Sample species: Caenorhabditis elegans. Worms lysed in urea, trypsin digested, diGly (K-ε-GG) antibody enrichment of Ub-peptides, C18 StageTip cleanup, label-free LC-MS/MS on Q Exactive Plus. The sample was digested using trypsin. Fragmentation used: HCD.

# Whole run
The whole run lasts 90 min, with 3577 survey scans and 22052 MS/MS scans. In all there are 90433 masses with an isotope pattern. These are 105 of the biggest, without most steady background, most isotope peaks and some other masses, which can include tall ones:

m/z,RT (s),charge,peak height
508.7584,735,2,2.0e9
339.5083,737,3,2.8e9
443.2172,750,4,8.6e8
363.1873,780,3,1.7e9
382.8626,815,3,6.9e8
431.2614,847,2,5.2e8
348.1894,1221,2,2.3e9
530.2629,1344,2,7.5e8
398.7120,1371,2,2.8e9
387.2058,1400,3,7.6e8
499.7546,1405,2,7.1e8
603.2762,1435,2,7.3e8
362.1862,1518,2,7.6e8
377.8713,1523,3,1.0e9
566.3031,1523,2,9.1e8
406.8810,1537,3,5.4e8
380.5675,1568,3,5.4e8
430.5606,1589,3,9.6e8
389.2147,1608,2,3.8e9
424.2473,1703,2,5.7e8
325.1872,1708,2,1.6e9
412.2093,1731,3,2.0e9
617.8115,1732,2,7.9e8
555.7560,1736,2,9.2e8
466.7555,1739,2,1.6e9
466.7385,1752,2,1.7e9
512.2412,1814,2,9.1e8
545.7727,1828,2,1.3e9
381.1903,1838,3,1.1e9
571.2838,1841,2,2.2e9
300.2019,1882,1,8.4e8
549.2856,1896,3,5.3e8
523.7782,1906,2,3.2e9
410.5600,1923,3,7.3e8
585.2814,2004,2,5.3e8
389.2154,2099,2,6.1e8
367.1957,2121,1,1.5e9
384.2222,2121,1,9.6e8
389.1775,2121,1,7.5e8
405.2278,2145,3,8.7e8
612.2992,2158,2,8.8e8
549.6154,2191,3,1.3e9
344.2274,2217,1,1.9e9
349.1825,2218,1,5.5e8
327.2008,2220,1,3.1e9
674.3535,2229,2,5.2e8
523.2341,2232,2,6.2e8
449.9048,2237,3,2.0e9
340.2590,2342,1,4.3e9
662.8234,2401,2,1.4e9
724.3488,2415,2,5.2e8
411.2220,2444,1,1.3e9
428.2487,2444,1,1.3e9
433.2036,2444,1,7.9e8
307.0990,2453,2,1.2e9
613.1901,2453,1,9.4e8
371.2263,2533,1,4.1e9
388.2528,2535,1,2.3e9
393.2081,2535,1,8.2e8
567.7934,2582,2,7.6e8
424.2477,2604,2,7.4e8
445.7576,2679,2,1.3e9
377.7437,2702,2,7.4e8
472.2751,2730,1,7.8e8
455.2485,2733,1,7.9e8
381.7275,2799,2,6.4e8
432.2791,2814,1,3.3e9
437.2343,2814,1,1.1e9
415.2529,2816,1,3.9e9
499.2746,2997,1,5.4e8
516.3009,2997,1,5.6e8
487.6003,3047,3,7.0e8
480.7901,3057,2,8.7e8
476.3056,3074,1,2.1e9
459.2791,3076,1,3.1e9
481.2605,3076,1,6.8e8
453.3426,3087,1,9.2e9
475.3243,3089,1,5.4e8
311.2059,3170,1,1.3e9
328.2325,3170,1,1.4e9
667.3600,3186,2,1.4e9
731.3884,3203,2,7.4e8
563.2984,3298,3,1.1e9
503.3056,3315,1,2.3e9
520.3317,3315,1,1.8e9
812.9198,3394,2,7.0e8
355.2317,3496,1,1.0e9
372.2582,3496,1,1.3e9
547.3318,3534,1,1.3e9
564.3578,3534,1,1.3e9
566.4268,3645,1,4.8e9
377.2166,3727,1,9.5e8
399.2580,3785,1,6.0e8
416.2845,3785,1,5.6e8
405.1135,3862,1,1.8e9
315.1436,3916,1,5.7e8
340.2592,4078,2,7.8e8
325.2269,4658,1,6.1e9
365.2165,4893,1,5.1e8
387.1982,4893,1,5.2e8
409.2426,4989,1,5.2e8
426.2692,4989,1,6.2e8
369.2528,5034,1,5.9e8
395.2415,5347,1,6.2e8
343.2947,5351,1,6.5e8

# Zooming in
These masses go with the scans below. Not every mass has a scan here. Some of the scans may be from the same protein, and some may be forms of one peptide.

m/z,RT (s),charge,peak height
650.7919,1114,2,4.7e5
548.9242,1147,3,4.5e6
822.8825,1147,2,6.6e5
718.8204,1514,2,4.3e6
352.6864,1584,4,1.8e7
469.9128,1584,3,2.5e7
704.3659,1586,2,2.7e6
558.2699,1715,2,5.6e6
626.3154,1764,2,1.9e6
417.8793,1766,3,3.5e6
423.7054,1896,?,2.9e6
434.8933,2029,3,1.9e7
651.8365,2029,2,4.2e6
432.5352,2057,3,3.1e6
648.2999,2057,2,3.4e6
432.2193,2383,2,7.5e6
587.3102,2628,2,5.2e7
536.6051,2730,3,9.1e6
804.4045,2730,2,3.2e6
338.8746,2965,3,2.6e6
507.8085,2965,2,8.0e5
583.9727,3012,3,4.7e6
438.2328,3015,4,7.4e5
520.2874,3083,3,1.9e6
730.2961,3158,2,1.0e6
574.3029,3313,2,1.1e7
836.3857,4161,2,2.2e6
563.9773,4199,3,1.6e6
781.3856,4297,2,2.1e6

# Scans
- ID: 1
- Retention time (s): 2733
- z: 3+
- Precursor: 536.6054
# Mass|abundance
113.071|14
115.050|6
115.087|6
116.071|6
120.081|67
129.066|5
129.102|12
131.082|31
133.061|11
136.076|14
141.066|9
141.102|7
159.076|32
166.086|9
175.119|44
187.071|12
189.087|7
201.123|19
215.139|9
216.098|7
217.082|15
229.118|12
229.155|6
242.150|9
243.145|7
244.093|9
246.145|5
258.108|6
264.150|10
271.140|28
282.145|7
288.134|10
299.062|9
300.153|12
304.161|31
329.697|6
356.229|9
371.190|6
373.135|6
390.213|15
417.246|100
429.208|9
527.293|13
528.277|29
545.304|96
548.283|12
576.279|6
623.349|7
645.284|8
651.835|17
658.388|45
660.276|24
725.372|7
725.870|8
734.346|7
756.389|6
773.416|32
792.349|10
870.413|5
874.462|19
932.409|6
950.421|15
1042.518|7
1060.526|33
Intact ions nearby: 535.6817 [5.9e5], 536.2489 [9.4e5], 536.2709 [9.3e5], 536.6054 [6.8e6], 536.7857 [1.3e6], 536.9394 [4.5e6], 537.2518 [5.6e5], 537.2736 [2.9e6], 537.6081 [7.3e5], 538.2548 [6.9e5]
Matches: {"GTFK[GG]GETDLQLER": "99%"}
Assigned peaks: 175.119 is y1 +R | 304.161 is y2 +E | 417.246 is y3 +L | 545.304 is y4 +Q | 658.388 is y5 +L | 329.697 is y5²⁺ | 773.416 is y6 +D | 874.462 is y7 +T | 1060.526 is y9 +GE | 651.835 is y10²⁺ +K[GG] | 725.372 is y11²⁺ +F | 159.076 is b2 +GT | 548.283 is b4 +FK[GG] | 734.346 is b6 +GE | 950.421 is b8 +TD | 527.293 is y4-H2O | 528.277 is y4-NH3 | 264.150 is y4-H2O²⁺ | 756.389 is y6-NH3 | 1042.518 is y9-H2O | 141.066 is b2-H2O | 288.134 is b3-H2O | 932.409 is b8-H2O | 131.082 is a2 | 187.071 is int GE | 189.087 is int TD-CO | 201.123 is int DL-CO | 217.082 is int TD | 229.118 is int DL | 242.150 is int LQ | 371.190 is int QLE | 390.213 is int FK[GG] | 429.208 is int K[GG]GE | 576.279 is int FK[GG]GE | 120.081 is F immonium | 725.870 is y11²⁺+i

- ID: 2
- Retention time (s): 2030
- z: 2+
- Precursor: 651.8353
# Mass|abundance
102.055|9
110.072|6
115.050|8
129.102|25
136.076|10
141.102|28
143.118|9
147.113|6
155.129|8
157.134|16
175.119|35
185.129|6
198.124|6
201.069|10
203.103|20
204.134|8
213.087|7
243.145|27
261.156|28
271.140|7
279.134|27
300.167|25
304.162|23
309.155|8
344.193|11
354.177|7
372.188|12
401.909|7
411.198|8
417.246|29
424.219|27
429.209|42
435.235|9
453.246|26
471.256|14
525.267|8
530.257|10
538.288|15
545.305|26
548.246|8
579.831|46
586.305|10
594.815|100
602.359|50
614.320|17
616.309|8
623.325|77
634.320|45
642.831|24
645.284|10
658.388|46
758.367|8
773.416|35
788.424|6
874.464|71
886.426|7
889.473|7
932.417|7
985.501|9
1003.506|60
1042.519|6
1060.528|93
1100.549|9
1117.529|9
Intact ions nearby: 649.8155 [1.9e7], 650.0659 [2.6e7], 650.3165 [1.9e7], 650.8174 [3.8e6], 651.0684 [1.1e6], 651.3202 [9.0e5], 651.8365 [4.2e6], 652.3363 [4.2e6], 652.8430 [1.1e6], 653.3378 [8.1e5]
Relative to scan 1, this peptide measures about 305.14 Da lighter. The peaks in common include that scan's y1, y2, y3, y4, y5, y6, y7 and y9. Moved by the same mass: that scan's b6 to 429.209 (b3 here), b8 to 645.284 (b5 here).
Matches: {"K[GG]GETDLQLER": "99%"}
Assigned peaks: 175.119 is y1 +R | 304.162 is y2 +E | 417.246 is y3 +L | 545.305 is y4 +Q | 658.388 is y5 +L | 773.416 is y6 +D | 874.464 is y7 +T | 1003.506 is y8 +E | 1060.528 is y9 +G | 300.167 is b2 +K[GG]G | 429.209 is b3 +E | 530.257 is b4 +T | 645.284 is b5 +D | 758.367 is b6 +L | 886.426 is b7 +Q | 985.501 is y8-H2O | 1042.519 is y9-H2O | 411.198 is b3-H2O | 642.831 is precursor-H2O²⁺ | 102.055 is E immonium

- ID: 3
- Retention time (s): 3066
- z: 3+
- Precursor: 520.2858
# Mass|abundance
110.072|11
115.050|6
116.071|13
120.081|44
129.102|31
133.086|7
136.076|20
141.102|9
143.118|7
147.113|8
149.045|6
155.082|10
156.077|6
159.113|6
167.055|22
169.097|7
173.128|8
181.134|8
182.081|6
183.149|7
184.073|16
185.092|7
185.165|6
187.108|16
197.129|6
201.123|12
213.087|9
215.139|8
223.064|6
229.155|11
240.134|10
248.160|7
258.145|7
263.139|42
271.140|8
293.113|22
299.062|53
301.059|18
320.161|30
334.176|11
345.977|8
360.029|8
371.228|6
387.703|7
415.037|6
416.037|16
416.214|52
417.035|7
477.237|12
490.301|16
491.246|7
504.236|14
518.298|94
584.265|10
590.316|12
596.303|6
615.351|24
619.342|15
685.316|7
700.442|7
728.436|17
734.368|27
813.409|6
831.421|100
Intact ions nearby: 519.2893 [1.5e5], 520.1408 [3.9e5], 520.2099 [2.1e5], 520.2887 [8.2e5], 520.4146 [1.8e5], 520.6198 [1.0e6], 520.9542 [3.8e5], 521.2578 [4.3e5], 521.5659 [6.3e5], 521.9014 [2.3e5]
Matches: {"KIEFPLPDEK[GG]TK": "95%"}
Assigned peaks: 147.113 is y1 +K | 248.160 is y2 +T | 490.301 is y3 +K[GG] | 619.342 is y4 +E | 734.368 is y5 +D | 831.421 is y6 +P | 416.214 is y6²⁺ | 371.228 is b3 +KIE | 518.298 is b4 +F | 615.351 is b5 +P | 728.436 is b6 +L | 129.102 is y1-H2O | 116.071 is y2-NH3²⁺ | 813.409 is y6-H2O | 700.442 is a6 | 185.092 is int PD-CO | 213.087 is int PD | 584.265 is int PDEK[GG] | 685.316 is int PDEK[GG]T | 120.081 is F immonium

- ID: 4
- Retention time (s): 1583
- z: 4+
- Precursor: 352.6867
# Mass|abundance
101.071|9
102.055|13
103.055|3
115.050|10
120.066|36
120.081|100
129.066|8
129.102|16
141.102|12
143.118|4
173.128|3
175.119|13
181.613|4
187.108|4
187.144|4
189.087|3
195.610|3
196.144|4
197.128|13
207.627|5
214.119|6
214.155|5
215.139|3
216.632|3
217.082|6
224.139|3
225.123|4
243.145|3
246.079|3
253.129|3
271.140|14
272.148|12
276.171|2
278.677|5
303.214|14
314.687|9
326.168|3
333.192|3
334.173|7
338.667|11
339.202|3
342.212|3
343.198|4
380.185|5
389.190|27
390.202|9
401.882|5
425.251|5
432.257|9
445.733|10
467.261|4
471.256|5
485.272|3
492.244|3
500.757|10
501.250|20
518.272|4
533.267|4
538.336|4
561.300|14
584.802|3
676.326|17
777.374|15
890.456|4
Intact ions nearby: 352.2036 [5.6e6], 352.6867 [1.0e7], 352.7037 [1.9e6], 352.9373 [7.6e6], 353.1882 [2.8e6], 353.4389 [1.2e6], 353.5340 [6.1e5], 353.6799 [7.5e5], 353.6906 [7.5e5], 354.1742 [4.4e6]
Matches: {"FK[GG]QLTDEEKR": "99%"}
Assigned peaks: 175.119 is y1 +R | 303.214 is y2 +K | 432.257 is y3 +E | 216.632 is y3²⁺ | 561.300 is y4 +E | 676.326 is y5 +D | 338.667 is y5²⁺ | 777.374 is y6 +T | 389.190 is y6²⁺ | 890.456 is y7 +L | 445.733 is y7²⁺ | 195.610 is b2²⁺ +FK[GG] | 518.272 is b3 +Q | 207.627 is y3-H2O²⁺ | 272.148 is y4-H2O²⁺ | 380.185 is y6-H2O²⁺ | 500.757 is y8-H2O²⁺ | 501.250 is b3-NH3 | 187.144 is int LT-CO | 189.087 is int TD-CO | 197.128 is int LT-H2O | 215.139 is int LT | 217.082 is int TD | 343.198 is int QLT | 101.071 is Q immonium | 102.055 is E immonium | 120.081 is F immonium

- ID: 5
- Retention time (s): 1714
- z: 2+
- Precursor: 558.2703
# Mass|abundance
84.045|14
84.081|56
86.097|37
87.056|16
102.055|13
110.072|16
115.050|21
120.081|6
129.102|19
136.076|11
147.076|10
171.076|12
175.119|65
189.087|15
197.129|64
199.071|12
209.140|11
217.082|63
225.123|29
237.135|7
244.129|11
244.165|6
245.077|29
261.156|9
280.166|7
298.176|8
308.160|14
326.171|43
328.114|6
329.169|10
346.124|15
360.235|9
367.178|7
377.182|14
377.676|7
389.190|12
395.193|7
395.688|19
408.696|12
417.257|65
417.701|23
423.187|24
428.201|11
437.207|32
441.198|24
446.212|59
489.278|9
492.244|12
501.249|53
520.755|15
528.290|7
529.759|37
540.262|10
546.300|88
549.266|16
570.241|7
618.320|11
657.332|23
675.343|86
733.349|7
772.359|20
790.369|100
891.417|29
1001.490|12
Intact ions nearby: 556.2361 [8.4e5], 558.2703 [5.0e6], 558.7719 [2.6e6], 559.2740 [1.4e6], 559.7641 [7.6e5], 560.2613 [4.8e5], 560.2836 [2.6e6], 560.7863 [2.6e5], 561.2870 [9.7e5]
Matches: {"[Gln->pyro-Glu]-QLTDEEK[GG]R": "90%"}
Assigned peaks: 175.119 is y1 +R | 417.257 is y2 +K[GG] | 546.300 is y3 +E | 675.343 is y4 +E | 790.369 is y5 +D | 395.688 is y5²⁺ | 891.417 is y6 +T | 446.212 is y6²⁺ | 225.123 is b2 +[Gln->pyro-Glu]-QL | 326.171 is b3 +T | 441.198 is b4 +D | 570.241 is b5 +E | 528.290 is y3-H2O | 657.332 is y4-H2O | 329.169 is y4-H2O²⁺ | 772.359 is y5-H2O | 437.207 is y6-H2O²⁺ | 308.160 is b3-H2O | 423.187 is b4-H2O | 84.045 is a1 | 197.129 is a2 | 298.176 is a3 | 549.266 is precursor-H2O²⁺ | 189.087 is int TD-CO | 199.071 is int TD-H2O | 217.082 is int TD | 245.077 is int DE | 328.114 is int TDE-H2O | 346.124 is int TDE | 86.097 is L/I immonium | 102.055 is E immonium

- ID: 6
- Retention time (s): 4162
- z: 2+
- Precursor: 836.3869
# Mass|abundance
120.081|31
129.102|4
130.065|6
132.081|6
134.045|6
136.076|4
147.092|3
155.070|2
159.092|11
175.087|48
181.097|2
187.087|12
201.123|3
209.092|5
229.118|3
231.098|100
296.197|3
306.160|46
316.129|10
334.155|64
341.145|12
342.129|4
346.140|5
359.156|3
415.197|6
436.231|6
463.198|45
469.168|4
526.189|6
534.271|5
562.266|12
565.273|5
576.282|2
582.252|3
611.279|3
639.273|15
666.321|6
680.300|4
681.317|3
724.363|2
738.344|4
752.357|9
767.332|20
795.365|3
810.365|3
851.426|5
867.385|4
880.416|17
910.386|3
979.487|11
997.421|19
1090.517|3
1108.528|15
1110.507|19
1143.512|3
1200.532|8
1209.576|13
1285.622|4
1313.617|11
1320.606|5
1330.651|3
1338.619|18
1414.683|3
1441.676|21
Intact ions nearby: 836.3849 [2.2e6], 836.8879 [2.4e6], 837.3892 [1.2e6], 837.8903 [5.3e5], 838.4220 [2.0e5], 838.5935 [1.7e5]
Matches: {"FWEVISDEHGIQPD": "99%"}
Assigned peaks: 134.045 is y1 +D | 231.098 is y2 +P | 359.156 is y3 +Q | 666.321 is y6 +HGI | 795.365 is y7 +E | 910.386 is y8 +D | 997.421 is y9 +S | 1110.507 is y10 +I | 1209.576 is y11 +V | 1338.619 is y12 +E | 334.155 is b2 +FW | 463.198 is b3 +E | 562.266 is b4 +V | 1143.512 is b9 | 1200.532 is b10 +G | 1313.617 is b11 +I | 1441.676 is b12 +Q | 341.145 is y3-H2O | 342.129 is y3-NH3 | 1320.606 is y12-H2O | 306.160 is a2 | 534.271 is a4 | 1285.622 is a11 | 201.123 is int IS | 229.118 is int EV | 316.129 is int WE | 415.197 is int WEV | 436.231 is int HGIQ | 469.168 is int SDEH | 120.081 is F immonium | 159.092 is W immonium

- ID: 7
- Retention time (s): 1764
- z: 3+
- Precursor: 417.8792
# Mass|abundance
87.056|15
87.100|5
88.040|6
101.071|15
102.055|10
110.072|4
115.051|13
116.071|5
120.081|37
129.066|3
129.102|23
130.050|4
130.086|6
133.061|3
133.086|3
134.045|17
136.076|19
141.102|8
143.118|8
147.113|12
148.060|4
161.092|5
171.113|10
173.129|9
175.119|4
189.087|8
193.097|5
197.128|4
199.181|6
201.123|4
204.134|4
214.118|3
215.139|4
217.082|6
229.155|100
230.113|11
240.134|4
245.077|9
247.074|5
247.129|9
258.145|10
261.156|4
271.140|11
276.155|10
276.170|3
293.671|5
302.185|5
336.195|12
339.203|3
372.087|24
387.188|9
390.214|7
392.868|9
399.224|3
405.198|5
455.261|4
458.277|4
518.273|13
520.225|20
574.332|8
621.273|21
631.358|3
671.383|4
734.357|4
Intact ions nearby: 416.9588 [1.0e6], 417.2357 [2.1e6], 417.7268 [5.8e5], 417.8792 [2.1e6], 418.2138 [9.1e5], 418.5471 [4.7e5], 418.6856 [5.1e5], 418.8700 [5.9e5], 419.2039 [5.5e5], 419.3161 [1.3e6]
Compared with scan 4, this peptide measures about 156.10 Da lighter. Shared peaks include scan 4's b3. Shifted by that mass: that scan's y2 to 147.113 (y1 here), y3 to 276.155 (y2 here), y4 to 405.198 (y3 here), y5 to 520.225 (y4 here), y6 to 621.273 (y5 here).
Matches: {"FK[GG]QLTDEEK": "99%"}
Assigned peaks: 147.113 is y1 +K | 276.155 is y2 +E | 405.198 is y3 +E | 520.225 is y4 +D | 621.273 is y5 +T | 734.357 is y6 +L | 390.214 is b2 +FK[GG] | 518.273 is b3 +Q | 631.358 is b4 +L | 129.102 is y1-H2O | 130.086 is y1-NH3 | 258.145 is y2-H2O | 387.188 is y3-H2O | 88.040 is D immonium | 101.071 is Q immonium | 102.055 is E immonium | 120.081 is F immonium

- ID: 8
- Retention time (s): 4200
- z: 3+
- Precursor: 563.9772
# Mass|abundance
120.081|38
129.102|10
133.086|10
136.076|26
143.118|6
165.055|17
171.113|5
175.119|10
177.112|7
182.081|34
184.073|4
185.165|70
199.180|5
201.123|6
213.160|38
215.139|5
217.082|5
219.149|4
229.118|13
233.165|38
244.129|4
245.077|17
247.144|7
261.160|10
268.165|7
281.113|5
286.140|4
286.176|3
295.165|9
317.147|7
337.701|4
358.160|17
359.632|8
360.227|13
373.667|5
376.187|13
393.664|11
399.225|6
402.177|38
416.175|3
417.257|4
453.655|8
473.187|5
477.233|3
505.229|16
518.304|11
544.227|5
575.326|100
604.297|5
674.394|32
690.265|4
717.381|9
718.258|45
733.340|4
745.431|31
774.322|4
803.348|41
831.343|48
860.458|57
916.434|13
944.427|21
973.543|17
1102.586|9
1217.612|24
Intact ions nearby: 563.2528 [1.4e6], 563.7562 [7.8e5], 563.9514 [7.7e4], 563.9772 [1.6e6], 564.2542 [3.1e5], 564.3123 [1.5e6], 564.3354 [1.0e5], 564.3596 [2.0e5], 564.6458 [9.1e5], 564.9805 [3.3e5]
Matches: {"IVFIDEIDAVGTK[GG]R": "99%"}
Assigned peaks: 175.119 is y1 +R | 417.257 is y2 +K[GG] | 518.304 is y3 +T | 575.326 is y4 +G | 674.394 is y5 +V | 337.701 is y5²⁺ | 745.431 is y6 +A | 860.458 is y7 +D | 973.543 is y8 +I | 1102.586 is y9 +E | 1217.612 is y10 +D | 213.160 is b2 +IV | 360.227 is b3 +F | 717.381 is b6 +IDE | 185.165 is a2 | 143.118 is int AV-CO | 171.113 is int AV | 201.123 is int ID-CO | 217.082 is int DE-CO | 219.149 is int VF-CO | 229.118 is int ID | 233.165 is int FI-CO | 245.077 is int DE | 247.144 is int VF | 261.160 is int FI | 286.140 is int DAV | 358.160 is int IDE | 376.187 is int FID | 399.225 is int IDAV | 473.187 is int DEID | 505.229 is int FIDE | 120.081 is F immonium

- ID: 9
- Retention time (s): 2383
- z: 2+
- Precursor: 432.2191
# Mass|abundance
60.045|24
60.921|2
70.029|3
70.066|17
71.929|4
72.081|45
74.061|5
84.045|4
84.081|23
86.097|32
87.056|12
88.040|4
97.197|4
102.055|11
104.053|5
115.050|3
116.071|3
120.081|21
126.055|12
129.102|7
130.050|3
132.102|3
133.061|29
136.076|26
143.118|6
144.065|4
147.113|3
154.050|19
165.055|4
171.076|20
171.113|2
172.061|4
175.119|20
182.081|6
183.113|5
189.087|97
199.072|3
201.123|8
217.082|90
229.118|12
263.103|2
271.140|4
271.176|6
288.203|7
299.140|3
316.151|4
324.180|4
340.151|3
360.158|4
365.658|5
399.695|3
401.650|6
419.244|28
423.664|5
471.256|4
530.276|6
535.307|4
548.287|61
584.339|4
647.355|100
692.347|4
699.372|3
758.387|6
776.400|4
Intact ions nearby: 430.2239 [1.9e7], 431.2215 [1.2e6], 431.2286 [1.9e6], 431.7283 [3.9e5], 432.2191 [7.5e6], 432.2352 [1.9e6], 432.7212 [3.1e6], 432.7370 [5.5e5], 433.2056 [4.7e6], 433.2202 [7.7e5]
Matches: {"SEVEMLR": "99%"}
Assigned peaks: 175.119 is y1 +R | 288.203 is y2 +L | 419.244 is y3 +M | 548.287 is y4 +E | 647.355 is y5 +V | 324.180 is y5²⁺ | 776.400 is y6 +E | 217.082 is b2 +SE | 316.151 is b3 +V | 271.176 is y2-NH3 | 530.276 is y4-H2O | 758.387 is y6-H2O | 199.072 is b2-H2O | 60.045 is a1 | 189.087 is a2 | 201.123 is int EV-CO | 229.118 is int EV | 360.158 is int VEM | 72.081 is V immonium | 84.045 is E-H2O immonium | 86.097 is L/I immonium | 102.055 is E immonium | 104.053 is M immonium

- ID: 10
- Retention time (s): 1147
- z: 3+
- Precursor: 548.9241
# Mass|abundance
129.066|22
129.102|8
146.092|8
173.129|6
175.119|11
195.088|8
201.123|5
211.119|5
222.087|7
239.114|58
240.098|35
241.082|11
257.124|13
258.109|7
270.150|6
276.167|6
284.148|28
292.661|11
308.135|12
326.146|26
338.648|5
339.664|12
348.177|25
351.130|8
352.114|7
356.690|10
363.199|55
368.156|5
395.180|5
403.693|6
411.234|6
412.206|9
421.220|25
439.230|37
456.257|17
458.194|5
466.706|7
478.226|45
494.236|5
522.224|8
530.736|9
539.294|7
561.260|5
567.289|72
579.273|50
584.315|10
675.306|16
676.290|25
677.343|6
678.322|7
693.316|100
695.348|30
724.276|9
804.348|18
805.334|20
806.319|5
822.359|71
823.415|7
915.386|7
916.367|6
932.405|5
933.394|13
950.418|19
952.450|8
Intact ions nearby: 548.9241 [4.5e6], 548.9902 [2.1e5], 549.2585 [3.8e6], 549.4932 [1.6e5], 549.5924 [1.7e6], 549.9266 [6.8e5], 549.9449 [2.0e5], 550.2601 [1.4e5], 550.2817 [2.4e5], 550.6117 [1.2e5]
Matches: {"THSLQQQENTDSTR": "99%"}
Assigned peaks: 175.119 is y1 +R | 276.167 is y2 +T | 363.199 is y3 +S | 478.226 is y4 +D | 579.273 is y5 +T | 693.316 is y6 +N | 822.359 is y7 +E | 950.418 is y8 +Q | 239.114 is b2 +TH | 326.146 is b3 +S | 439.230 is b4 +L | 567.289 is b5 +Q | 284.148 is b5²⁺ | 695.348 is b6 +Q | 348.177 is b6²⁺ | 412.206 is b7²⁺ +Q | 952.450 is b8 +E | 561.260 is y5-H2O | 675.306 is y6-H2O | 676.290 is y6-NH3 | 338.648 is y6-NH3²⁺ | 804.348 is y7-H2O | 805.334 is y7-NH3 | 932.405 is y8-H2O | 933.394 is y8-NH3 | 466.706 is y8-H2O²⁺ | 530.736 is y9-H2O²⁺ | 308.135 is b3-H2O | 421.220 is b4-H2O | 677.343 is b6-H2O | 678.322 is b6-NH3 | 339.664 is b6-NH3²⁺ | 403.693 is b7-NH3²⁺ | 211.119 is a2 | 411.234 is a4 | 539.294 is a5 | 173.129 is int SL-CO | 201.123 is int SL | 240.098 is int QE-H2O | 257.124 is int QQ | 258.109 is int QE

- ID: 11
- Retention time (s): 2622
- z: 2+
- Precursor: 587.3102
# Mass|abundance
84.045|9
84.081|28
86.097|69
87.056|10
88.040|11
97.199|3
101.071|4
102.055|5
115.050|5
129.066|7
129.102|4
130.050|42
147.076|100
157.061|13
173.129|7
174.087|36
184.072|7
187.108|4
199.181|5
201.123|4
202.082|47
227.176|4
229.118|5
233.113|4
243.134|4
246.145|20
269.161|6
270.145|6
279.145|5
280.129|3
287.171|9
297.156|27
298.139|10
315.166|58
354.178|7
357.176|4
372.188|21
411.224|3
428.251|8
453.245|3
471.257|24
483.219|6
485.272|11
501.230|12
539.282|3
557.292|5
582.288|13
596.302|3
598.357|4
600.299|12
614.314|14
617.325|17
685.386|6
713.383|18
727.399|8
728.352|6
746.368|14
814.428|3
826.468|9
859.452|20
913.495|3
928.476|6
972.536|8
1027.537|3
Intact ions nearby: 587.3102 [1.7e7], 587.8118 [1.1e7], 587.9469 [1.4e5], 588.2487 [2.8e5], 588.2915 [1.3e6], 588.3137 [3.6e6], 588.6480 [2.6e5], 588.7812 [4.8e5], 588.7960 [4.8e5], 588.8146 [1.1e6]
Matches: {"NSLLEK[GG]EVQ": "99%"}
Assigned peaks: 147.076 is y1 +Q | 246.145 is y2 +V | 617.325 is y4 +K[GG]E | 746.368 is y5 +E | 859.452 is y6 +L | 972.536 is y7 +L | 202.082 is b2 +NS | 315.166 is b3 +L | 428.251 is b4 +L | 557.292 is b5 +E | 928.476 is b7 +K[GG]E | 1027.537 is b8 +V | 129.066 is y1-H2O | 130.050 is y1-NH3 | 229.118 is y2-NH3 | 357.176 is y3-H2O | 600.299 is y4-NH3 | 728.352 is y5-H2O | 184.072 is b2-H2O | 297.156 is b3-H2O | 298.139 is b3-NH3 | 411.224 is b4-NH3 | 539.282 is b5-H2O | 87.056 is a1 | 174.087 is a2 | 287.171 is a3 | 173.129 is int SL-CO | 199.181 is int LL-CO | 201.123 is int SL | 227.176 is int LL | 243.134 is int LE | 354.178 is int EK[GG]-H2O | 372.188 is int EK[GG] | 453.245 is int K[GG]EV-H2O | 471.257 is int K[GG]EV | 483.219 is int EK[GG]E-H2O | 485.272 is int LEK[GG] | 501.230 is int EK[GG]E | 598.357 is int LLEK[GG] | 614.314 is int LEK[GG]E | 84.045 is E-H2O immonium | 86.097 is L/I immonium | 101.071 is Q immonium | 102.055 is E immonium

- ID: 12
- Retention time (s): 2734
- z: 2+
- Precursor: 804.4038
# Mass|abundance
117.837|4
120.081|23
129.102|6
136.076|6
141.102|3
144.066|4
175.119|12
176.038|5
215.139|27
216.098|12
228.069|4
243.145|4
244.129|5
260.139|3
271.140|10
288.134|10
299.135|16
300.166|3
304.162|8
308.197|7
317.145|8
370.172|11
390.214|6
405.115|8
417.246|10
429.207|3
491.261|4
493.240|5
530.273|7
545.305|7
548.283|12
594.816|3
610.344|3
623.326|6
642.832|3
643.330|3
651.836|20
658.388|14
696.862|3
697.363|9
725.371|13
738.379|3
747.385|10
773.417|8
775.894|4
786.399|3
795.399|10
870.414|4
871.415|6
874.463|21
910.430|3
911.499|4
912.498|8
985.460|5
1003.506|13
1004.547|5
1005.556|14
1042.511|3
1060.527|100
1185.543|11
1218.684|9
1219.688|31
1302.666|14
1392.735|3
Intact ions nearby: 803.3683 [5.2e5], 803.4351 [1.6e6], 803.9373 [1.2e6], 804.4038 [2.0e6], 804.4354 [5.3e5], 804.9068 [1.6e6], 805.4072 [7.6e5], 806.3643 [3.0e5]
Same neutral mass as scan 1, at another charge and at about the same time. Shared peaks include that scan's y3, y4, y5, y6, y7, y9, y10²⁺ and y11²⁺.
Matches: {"GTFK[GG]GETDLQLER": "99%"}
Assigned peaks: 175.119 is y1 +R | 304.162 is y2 +E | 417.246 is y3 +L | 545.305 is y4 +Q | 658.388 is y5 +L | 773.417 is y6 +D | 874.463 is y7 +T | 1003.506 is y8 +E | 1060.527 is y9 +G | 1302.666 is y10 +K[GG] | 651.836 is y10²⁺ | 725.371 is y11²⁺ +F | 775.894 is y12²⁺ +T | 548.283 is b4 | 1042.511 is y9-H2O | 642.832 is y10-H2O²⁺ | 288.134 is b3-H2O | 530.273 is b4-H2O | 795.399 is precursor-H2O²⁺ | 300.166 is int K[GG]G | 390.214 is int FK[GG] | 429.207 is int K[GG]GE | 491.261 is int TFK[GG] | 120.081 is F immonium | 643.330 is y10-H2O²⁺+i

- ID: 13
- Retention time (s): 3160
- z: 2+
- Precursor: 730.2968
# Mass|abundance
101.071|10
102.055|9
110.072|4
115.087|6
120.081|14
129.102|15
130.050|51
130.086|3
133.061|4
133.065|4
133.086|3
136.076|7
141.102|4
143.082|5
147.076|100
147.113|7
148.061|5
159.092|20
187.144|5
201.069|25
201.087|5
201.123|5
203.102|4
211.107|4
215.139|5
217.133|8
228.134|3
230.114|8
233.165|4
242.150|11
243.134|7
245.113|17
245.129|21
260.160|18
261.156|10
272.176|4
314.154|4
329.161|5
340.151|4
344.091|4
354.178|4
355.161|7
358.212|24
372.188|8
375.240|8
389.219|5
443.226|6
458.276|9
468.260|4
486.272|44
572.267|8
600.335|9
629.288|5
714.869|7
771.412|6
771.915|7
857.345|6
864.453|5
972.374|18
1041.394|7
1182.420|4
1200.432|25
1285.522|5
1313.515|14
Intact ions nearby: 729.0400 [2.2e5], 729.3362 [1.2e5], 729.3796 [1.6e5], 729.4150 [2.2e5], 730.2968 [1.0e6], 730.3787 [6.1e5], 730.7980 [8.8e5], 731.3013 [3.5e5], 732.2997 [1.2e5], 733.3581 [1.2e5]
Matches: {"K[GG]EAEGC[Nethylmaleimide]DC[Nethylmaleimide]LQ": "99%"}
Assigned peaks: 147.076 is y1 +Q | 260.160 is y2 +L | 372.188 is b2 +K[GG]E | 443.226 is b3 +A | 572.267 is b4 +E | 629.288 is b5 +G | 857.345 is b6 +C[Nethylmaleimide] | 972.374 is b7 +D | 1200.432 is b8 +C[Nethylmaleimide] | 1313.515 is b9 +L | 130.050 is y1-NH3 | 242.150 is y2-H2O | 243.134 is y2-NH3 | 354.178 is b2-H2O | 355.161 is b2-NH3 | 1182.420 is b8-H2O | 1285.522 is a9 | 201.087 is int EA | 344.091 is int C[Nethylmaleimide]D | 101.071 is Q immonium | 102.055 is E immonium

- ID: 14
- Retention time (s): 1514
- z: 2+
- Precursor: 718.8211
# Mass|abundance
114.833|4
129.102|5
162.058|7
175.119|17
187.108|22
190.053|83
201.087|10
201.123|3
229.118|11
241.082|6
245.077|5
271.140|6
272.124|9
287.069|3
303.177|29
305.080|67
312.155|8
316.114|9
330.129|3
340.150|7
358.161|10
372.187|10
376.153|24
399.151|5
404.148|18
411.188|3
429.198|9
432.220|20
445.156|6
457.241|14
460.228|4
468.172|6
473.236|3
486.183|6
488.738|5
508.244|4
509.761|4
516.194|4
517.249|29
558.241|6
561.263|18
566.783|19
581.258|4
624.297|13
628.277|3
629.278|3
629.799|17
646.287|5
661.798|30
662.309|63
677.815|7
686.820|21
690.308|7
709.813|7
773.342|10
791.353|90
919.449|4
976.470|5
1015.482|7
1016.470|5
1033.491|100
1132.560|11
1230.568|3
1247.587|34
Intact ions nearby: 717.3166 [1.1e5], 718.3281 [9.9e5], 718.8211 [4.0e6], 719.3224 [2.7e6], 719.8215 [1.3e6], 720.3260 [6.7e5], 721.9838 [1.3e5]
Matches: {"[Acetyl]-M[Oxidation]DVK[GG]ETEEQR": "99%"}
Assigned peaks: 175.119 is y1 +R | 303.177 is y2 +Q | 432.220 is y3 +E | 561.263 is y4 +E | 662.309 is y5 +T | 791.353 is y6 +E | 1033.491 is y7 +K[GG] | 517.249 is y7²⁺ | 1132.560 is y8 +V | 566.783 is y8²⁺ | 1247.587 is y9 +D | 624.297 is y9²⁺ | 190.053 is b1 +[Acetyl]-M[Oxidation] | 305.080 is b2 +D | 404.148 is b3 +V | 646.287 is b4 +K[GG] | 773.342 is y6-H2O | 1015.482 is y7-H2O | 1016.470 is y7-NH3 | 508.244 is y7-H2O²⁺ | 1230.568 is y9-NH3 | 241.082 is b2-CH4SO | 287.069 is b2-H2O | 340.150 is b3-CH4SO | 628.277 is b4-H2O | 162.058 is a1 | 376.153 is a3 | 686.820 is precursor-CH4SO²⁺ | 709.813 is precursor-H2O²⁺ | 372.187 is int K[GG]E | 457.241 is int DVK[GG] | 473.236 is int K[GG]ET

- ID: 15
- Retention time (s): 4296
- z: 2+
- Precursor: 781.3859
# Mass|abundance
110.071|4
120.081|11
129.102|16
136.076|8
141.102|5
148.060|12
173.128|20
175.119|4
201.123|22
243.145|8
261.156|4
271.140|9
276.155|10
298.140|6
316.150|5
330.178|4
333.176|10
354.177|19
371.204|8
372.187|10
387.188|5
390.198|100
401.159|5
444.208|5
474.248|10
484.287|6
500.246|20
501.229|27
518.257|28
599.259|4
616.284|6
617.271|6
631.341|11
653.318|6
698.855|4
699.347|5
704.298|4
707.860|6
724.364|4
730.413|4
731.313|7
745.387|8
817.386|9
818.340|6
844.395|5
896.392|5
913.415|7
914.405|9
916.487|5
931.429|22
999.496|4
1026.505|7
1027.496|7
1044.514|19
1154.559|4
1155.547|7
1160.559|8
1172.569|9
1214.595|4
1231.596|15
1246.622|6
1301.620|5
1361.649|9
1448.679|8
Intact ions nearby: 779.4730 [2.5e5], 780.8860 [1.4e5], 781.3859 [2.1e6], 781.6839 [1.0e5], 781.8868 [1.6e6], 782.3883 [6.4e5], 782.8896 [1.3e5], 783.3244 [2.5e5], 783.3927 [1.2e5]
Matches: {"SK[GG]ADEWLDDVLR via the M+1 peak": "70%", "other": "30%"}
Assigned peaks: 175.119 is y1 +R | 730.413 is y6 | 916.487 is y7 +W | 1160.559 is y9 +DE | 1231.596 is y10 +A | 330.178 is b2 +SK[GG] | 484.287 is y4-H2O

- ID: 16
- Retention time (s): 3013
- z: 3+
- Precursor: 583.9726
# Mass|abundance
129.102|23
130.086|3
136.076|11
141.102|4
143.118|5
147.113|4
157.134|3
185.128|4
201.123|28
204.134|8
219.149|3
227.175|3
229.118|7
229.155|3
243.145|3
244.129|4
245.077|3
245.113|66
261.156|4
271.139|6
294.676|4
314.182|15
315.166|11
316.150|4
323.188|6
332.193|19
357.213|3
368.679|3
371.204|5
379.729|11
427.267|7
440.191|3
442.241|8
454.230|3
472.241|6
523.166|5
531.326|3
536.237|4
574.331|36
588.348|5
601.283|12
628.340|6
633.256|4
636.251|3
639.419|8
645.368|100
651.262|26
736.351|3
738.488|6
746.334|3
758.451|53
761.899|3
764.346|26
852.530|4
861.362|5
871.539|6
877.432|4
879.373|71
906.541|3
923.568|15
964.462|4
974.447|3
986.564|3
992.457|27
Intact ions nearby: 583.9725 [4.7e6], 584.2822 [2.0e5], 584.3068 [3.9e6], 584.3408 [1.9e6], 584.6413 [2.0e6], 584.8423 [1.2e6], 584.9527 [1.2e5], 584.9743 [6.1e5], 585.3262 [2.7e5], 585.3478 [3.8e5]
Matches: {"DIKDEYDIIAK[GG]QGK": "99%"}
Assigned peaks: 147.113 is y1 +K | 204.134 is y2 +G | 332.193 is y3 +Q | 574.331 is y4 +K[GG] | 645.368 is y5 +A | 323.188 is y5²⁺ | 758.451 is y6 +I | 379.729 is y6²⁺ | 871.539 is y7 +I | 986.564 is y8 +D | 229.118 is b2 +DI | 357.213 is b3 +K | 472.241 is b4 +D | 601.283 is b5 +E | 764.346 is b6 +Y | 879.373 is b7 +D | 440.191 is b7²⁺ | 992.457 is b8 +I | 129.102 is y1-H2O | 130.086 is y1-NH3 | 314.182 is y3-H2O | 315.166 is y3-NH3 | 628.340 is y5-NH3 | 454.230 is b4-H2O | 746.334 is b6-H2O | 861.362 is b7-H2O | 974.447 is b8-H2O | 201.123 is a2 | 736.351 is a6 | 964.462 is a8 | 157.134 is int IA-CO | 185.128 is int IA | 227.175 is int II | 244.129 is int KD | 245.077 is int DE | 371.204 is int K[GG]Q | 427.267 is int IAK[GG] | 442.241 is int AK[GG]Q | 523.166 is int DEYD | 536.237 is int KDEY | 136.076 is Y immonium

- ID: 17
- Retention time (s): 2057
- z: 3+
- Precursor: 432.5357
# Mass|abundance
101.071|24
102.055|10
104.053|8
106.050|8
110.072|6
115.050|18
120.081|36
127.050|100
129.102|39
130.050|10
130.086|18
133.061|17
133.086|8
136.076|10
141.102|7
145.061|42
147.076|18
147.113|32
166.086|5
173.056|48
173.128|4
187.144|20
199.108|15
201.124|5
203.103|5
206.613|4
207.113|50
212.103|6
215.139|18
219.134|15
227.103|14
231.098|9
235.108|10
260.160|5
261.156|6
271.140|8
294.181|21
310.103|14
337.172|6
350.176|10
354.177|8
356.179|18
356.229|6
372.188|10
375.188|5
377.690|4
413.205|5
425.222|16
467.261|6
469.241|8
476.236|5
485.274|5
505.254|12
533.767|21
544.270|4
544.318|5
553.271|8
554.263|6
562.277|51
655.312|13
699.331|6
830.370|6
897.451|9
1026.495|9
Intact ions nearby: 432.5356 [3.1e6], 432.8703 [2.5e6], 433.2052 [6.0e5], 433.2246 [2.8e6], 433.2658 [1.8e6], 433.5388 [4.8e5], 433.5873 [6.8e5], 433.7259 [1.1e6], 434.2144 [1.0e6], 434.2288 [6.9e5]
Matches: {"GDPEK[GG]TEMFK": "99%"}
Assigned peaks: 147.113 is y1 +K | 294.181 is y2 +F | 425.222 is y3 +M | 554.263 is y4 +E | 655.312 is y5 +T | 897.451 is y6 +K[GG] | 1026.495 is y7 +E | 562.277 is y8²⁺ +P | 375.188 is y8³⁺ | 173.056 is b2 +GD | 129.102 is y1-H2O | 130.086 is y1-NH3 | 553.271 is y8-H2O²⁺ | 145.061 is a2 | 469.241 is int PEK[GG] | 699.331 is int PEK[GG]TE | 830.370 is int PEK[GG]TEM | 102.055 is E immonium | 104.053 is M immonium | 120.081 is F immonium

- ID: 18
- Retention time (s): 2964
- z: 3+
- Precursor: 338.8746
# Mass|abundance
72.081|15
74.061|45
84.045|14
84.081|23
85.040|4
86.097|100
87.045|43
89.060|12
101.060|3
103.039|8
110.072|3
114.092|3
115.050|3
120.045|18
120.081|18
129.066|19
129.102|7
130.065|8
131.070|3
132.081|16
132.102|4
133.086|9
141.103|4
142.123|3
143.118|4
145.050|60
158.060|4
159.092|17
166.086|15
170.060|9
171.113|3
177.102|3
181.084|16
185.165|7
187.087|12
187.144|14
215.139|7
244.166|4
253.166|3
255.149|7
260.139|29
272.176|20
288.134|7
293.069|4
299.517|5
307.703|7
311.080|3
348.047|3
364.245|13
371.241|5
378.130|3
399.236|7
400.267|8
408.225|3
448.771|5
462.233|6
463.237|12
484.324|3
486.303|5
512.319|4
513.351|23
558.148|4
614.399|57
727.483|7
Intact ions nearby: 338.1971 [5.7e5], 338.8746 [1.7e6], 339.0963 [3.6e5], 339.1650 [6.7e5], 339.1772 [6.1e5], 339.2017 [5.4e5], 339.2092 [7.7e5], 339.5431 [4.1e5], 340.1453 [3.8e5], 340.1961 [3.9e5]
Matches: {"TWITIRPK": "98%"}
Assigned peaks: 74.061 is y1²⁺ +K | 244.166 is y2 +P | 400.267 is y3 +R | 513.351 is y4 +I | 614.399 is y5 +T | 307.703 is y5²⁺ | 727.483 is y6 +I | 364.245 is y6²⁺ | 288.134 is b2 +TW | 129.102 is y1-H2O | 448.771 is y7-NH3²⁺ | 260.139 is a2 | 371.241 is int TIR | 484.324 is int ITIR | 84.081 is K-NH3 immonium | 86.097 is L/I immonium | 159.092 is W immonium

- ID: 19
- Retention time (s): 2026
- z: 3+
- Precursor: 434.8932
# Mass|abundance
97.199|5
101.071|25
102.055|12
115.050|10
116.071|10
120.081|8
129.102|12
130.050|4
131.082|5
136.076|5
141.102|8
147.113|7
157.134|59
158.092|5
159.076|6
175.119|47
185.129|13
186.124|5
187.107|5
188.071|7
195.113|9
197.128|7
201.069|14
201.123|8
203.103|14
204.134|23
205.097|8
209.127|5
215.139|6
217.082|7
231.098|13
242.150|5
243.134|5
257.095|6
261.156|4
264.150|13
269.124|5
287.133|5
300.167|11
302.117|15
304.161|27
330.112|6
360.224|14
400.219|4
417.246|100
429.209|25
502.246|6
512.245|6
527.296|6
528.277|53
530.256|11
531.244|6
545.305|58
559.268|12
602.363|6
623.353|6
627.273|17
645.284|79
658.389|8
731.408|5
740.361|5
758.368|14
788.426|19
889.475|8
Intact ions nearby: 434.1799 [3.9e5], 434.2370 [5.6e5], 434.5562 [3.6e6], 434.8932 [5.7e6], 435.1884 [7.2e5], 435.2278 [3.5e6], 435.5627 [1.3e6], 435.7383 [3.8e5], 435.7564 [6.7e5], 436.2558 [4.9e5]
Same neutral mass as scan 2, in a different charge state and at about the same time. The peaks in common include scan 2's b4, b5, b6, y1, y2, y3, y4 and y5.
Matches: {"K[GG]GETDLQLER": "99%"}
Assigned peaks: 175.119 is y1 +R | 304.161 is y2 +E | 417.246 is y3 +L | 209.127 is y3²⁺ | 545.305 is y4 +Q | 658.389 is y5 +L | 300.167 is b2 +K[GG]G | 429.209 is b3 +E | 530.256 is b4 +T | 645.284 is b5 +D | 758.368 is b6 +L | 158.092 is y1-NH3 | 287.133 is y2-NH3 | 400.219 is y3-NH3 | 527.296 is y4-H2O | 528.277 is y4-NH3 | 264.150 is y4-H2O²⁺ | 512.245 is b4-H2O | 627.273 is b5-H2O | 740.361 is b6-H2O | 203.103 is int ET-CO | 215.139 is int LE-CO | 217.082 is int TD | 231.098 is int ET | 242.150 is int LQ | 243.134 is int LE | 101.071 is Q immonium | 102.055 is E immonium

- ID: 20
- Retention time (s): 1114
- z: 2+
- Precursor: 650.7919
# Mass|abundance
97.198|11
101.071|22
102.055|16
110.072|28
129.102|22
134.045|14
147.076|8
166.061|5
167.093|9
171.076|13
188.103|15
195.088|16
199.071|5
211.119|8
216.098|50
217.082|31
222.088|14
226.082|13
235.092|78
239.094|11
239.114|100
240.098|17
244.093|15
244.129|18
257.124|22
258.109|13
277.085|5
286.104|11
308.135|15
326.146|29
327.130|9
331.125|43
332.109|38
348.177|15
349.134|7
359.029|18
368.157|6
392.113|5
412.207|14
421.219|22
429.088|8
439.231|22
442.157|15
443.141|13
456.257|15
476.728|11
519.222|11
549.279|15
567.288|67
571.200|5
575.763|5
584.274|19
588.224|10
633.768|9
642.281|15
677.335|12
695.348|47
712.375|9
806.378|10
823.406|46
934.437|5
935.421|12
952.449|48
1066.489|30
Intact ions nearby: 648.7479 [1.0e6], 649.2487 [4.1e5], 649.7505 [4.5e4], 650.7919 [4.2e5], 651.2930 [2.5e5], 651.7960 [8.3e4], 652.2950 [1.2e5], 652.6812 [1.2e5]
Relative to scan 10, this peptide measures about 344.18 Da lighter. Recurring here: scan 10's b2, b3, b4, b5, b6, b6²⁺, b7²⁺ and b8. Moved by the same mass: scan 10's y4 to 134.045 (y1 here), y5 to 235.092 (y2 here), y6 to 349.134 (y3 here).
Matches: {"THSLQQQENTD": "99%"}
Assigned peaks: 134.045 is y1 +D | 235.092 is y2 +T | 349.134 is y3 +N | 239.114 is b2 +TH | 326.146 is b3 +S | 439.231 is b4 +L | 567.288 is b5 +Q | 695.348 is b6 +Q | 348.177 is b6²⁺ | 823.406 is b7 +Q | 412.207 is b7²⁺ | 952.449 is b8 +E | 476.728 is b8²⁺ | 1066.489 is b9 +N | 584.274 is b10²⁺ +T | 217.082 is y2-H2O | 331.125 is y3-H2O | 332.109 is y3-NH3 | 588.224 is y5-H2O | 308.135 is b3-H2O | 421.219 is b4-H2O | 549.279 is b5-H2O | 677.335 is b6-H2O | 806.378 is b7-NH3 | 934.437 is b8-H2O | 935.421 is b8-NH3 | 575.763 is b10-NH3²⁺ | 211.119 is a2 | 642.281 is precursor-NH3²⁺ | 188.103 is int NT-CO | 216.098 is int NT | 226.082 is int EN-H2O | 240.098 is int QE-H2O | 244.093 is int EN | 257.124 is int QQ | 258.109 is int QE | 101.071 is Q immonium | 102.055 is E immonium | 110.072 is H immonium

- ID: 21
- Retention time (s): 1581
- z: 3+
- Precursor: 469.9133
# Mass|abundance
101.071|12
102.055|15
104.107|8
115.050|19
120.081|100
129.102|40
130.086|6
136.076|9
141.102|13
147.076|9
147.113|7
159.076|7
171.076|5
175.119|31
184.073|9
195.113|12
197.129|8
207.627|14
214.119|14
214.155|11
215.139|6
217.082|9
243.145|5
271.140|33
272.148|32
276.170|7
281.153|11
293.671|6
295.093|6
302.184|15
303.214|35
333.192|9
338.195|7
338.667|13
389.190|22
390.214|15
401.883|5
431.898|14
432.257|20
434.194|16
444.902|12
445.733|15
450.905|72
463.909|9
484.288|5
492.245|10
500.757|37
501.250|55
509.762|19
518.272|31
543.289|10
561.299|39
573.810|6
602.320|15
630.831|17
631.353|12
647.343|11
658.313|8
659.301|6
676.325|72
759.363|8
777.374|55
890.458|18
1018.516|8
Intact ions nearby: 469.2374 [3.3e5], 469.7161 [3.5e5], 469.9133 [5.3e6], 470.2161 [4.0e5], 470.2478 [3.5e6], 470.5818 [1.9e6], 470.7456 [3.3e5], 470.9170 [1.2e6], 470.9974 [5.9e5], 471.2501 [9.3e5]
The same neutral mass as scan 4, in a different charge state and at about the same time. The peaks in common include that scan's y3, y4, y5, y5²⁺, y6, y6²⁺, y7 and y7²⁺.
Matches: {"FK[GG]QLTDEEKR": "99%"}
Assigned peaks: 175.119 is y1 +R | 303.214 is y2 +K | 432.257 is y3 +E | 561.299 is y4 +E | 281.153 is y4²⁺ | 676.325 is y5 +D | 338.667 is y5²⁺ | 777.374 is y6 +T | 389.190 is y6²⁺ | 890.458 is y7 +L | 445.733 is y7²⁺ | 1018.516 is y8 +Q | 509.762 is y8²⁺ | 630.831 is y9²⁺ +K[GG] | 390.214 is b2 +FK[GG] | 518.272 is b3 +Q | 631.353 is b4 +L | 207.627 is y3-H2O²⁺ | 543.289 is y4-H2O | 272.148 is y4-H2O²⁺ | 658.313 is y5-H2O | 659.301 is y5-NH3 | 759.363 is y6-H2O | 500.757 is y8-H2O²⁺ | 501.250 is b3-NH3 | 463.909 is precursor-H2O³⁺ | 197.129 is int LT-H2O | 215.139 is int LT | 217.082 is int TD | 484.288 is int K[GG]QL | 101.071 is Q immonium | 102.055 is E immonium | 120.081 is F immonium

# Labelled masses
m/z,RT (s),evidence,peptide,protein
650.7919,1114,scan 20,THSLQQQENTD,ifb-1
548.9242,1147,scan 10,THSLQQQENTDSTR,ifb-1
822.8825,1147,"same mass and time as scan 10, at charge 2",THSLQQQENTDSTR,ifb-1
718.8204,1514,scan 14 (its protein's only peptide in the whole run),[Acetyl]-M[Oxidation]DVK[GG]ETEEQR,rol-8 (rests on one peptide)
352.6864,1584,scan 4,FK[GG]QLTDEEKR,ifb-1
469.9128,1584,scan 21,FK[GG]QLTDEEKR,ifb-1
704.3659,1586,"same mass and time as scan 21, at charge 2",FK[GG]QLTDEEKR,ifb-1
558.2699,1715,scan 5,[Gln->pyro-Glu]-QLTDEEK[GG]R,ifb-1
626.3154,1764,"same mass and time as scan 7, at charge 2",FK[GG]QLTDEEK,ifb-1
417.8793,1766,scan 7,FK[GG]QLTDEEK,ifb-1
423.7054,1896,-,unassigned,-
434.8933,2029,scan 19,K[GG]GETDLQLER,tbb-2
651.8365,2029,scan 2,K[GG]GETDLQLER,tbb-2
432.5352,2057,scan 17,GDPEK[GG]TEMFK,dnj-14
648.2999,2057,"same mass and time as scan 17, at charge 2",GDPEK[GG]TEMFK,dnj-14
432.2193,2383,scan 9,SEVEMLR,ifb-1
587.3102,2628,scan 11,NSLLEK[GG]EVQ,ifb-1
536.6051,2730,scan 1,GTFK[GG]GETDLQLER,tbb-2
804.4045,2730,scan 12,GTFK[GG]GETDLQLER,tbb-2
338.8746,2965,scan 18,TWITIRPK,pgam-5
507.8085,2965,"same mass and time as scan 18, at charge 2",TWITIRPK,pgam-5
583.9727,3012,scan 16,DIKDEYDIIAK[GG]QGK,ifb-1
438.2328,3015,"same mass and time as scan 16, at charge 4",DIKDEYDIIAK[GG]QGK,ifb-1
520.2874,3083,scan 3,KIEFPLPDEK[GG]TK,rpt-2
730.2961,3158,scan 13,K[GG]EAEGC[Nethylmaleimide]DC[Nethylmaleimide]LQ,tbb-2
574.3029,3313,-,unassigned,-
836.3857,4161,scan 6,FWEVISDEHGIQPD,tbb-2
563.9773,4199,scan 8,IVFIDEIDAVGTK[GG]R,rpt-2
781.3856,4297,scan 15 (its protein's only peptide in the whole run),SK[GG]ADEWLDDVLR via the M+1 peak (uncertain),"num-1, if the peptide is right (rests on one peptide)"

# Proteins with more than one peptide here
- Scans 1, 2, 6, 12, 13 and 19: 4 peptides of Tubulin beta-2 chain (tbb-2, P52275). These scans cover residues 20-46 and 122-131 of its 450 residues.
- Scans 3 and 8: 2 peptides of Probable 26S proteasome regulatory subunit 4 (rpt-2, O16368). These scans cover residues 284-297 and 353-364 of its 443 residues.
- Scans 4, 5, 7, 9, 10, 11, 16, 20 and 21: 8 peptides of Intermediate filament protein ifb-1 (ifb-1, Q19289). These scans cover residues 196-202, 205-214, 293-306, 359-367 and 445-458 of its 589 residues.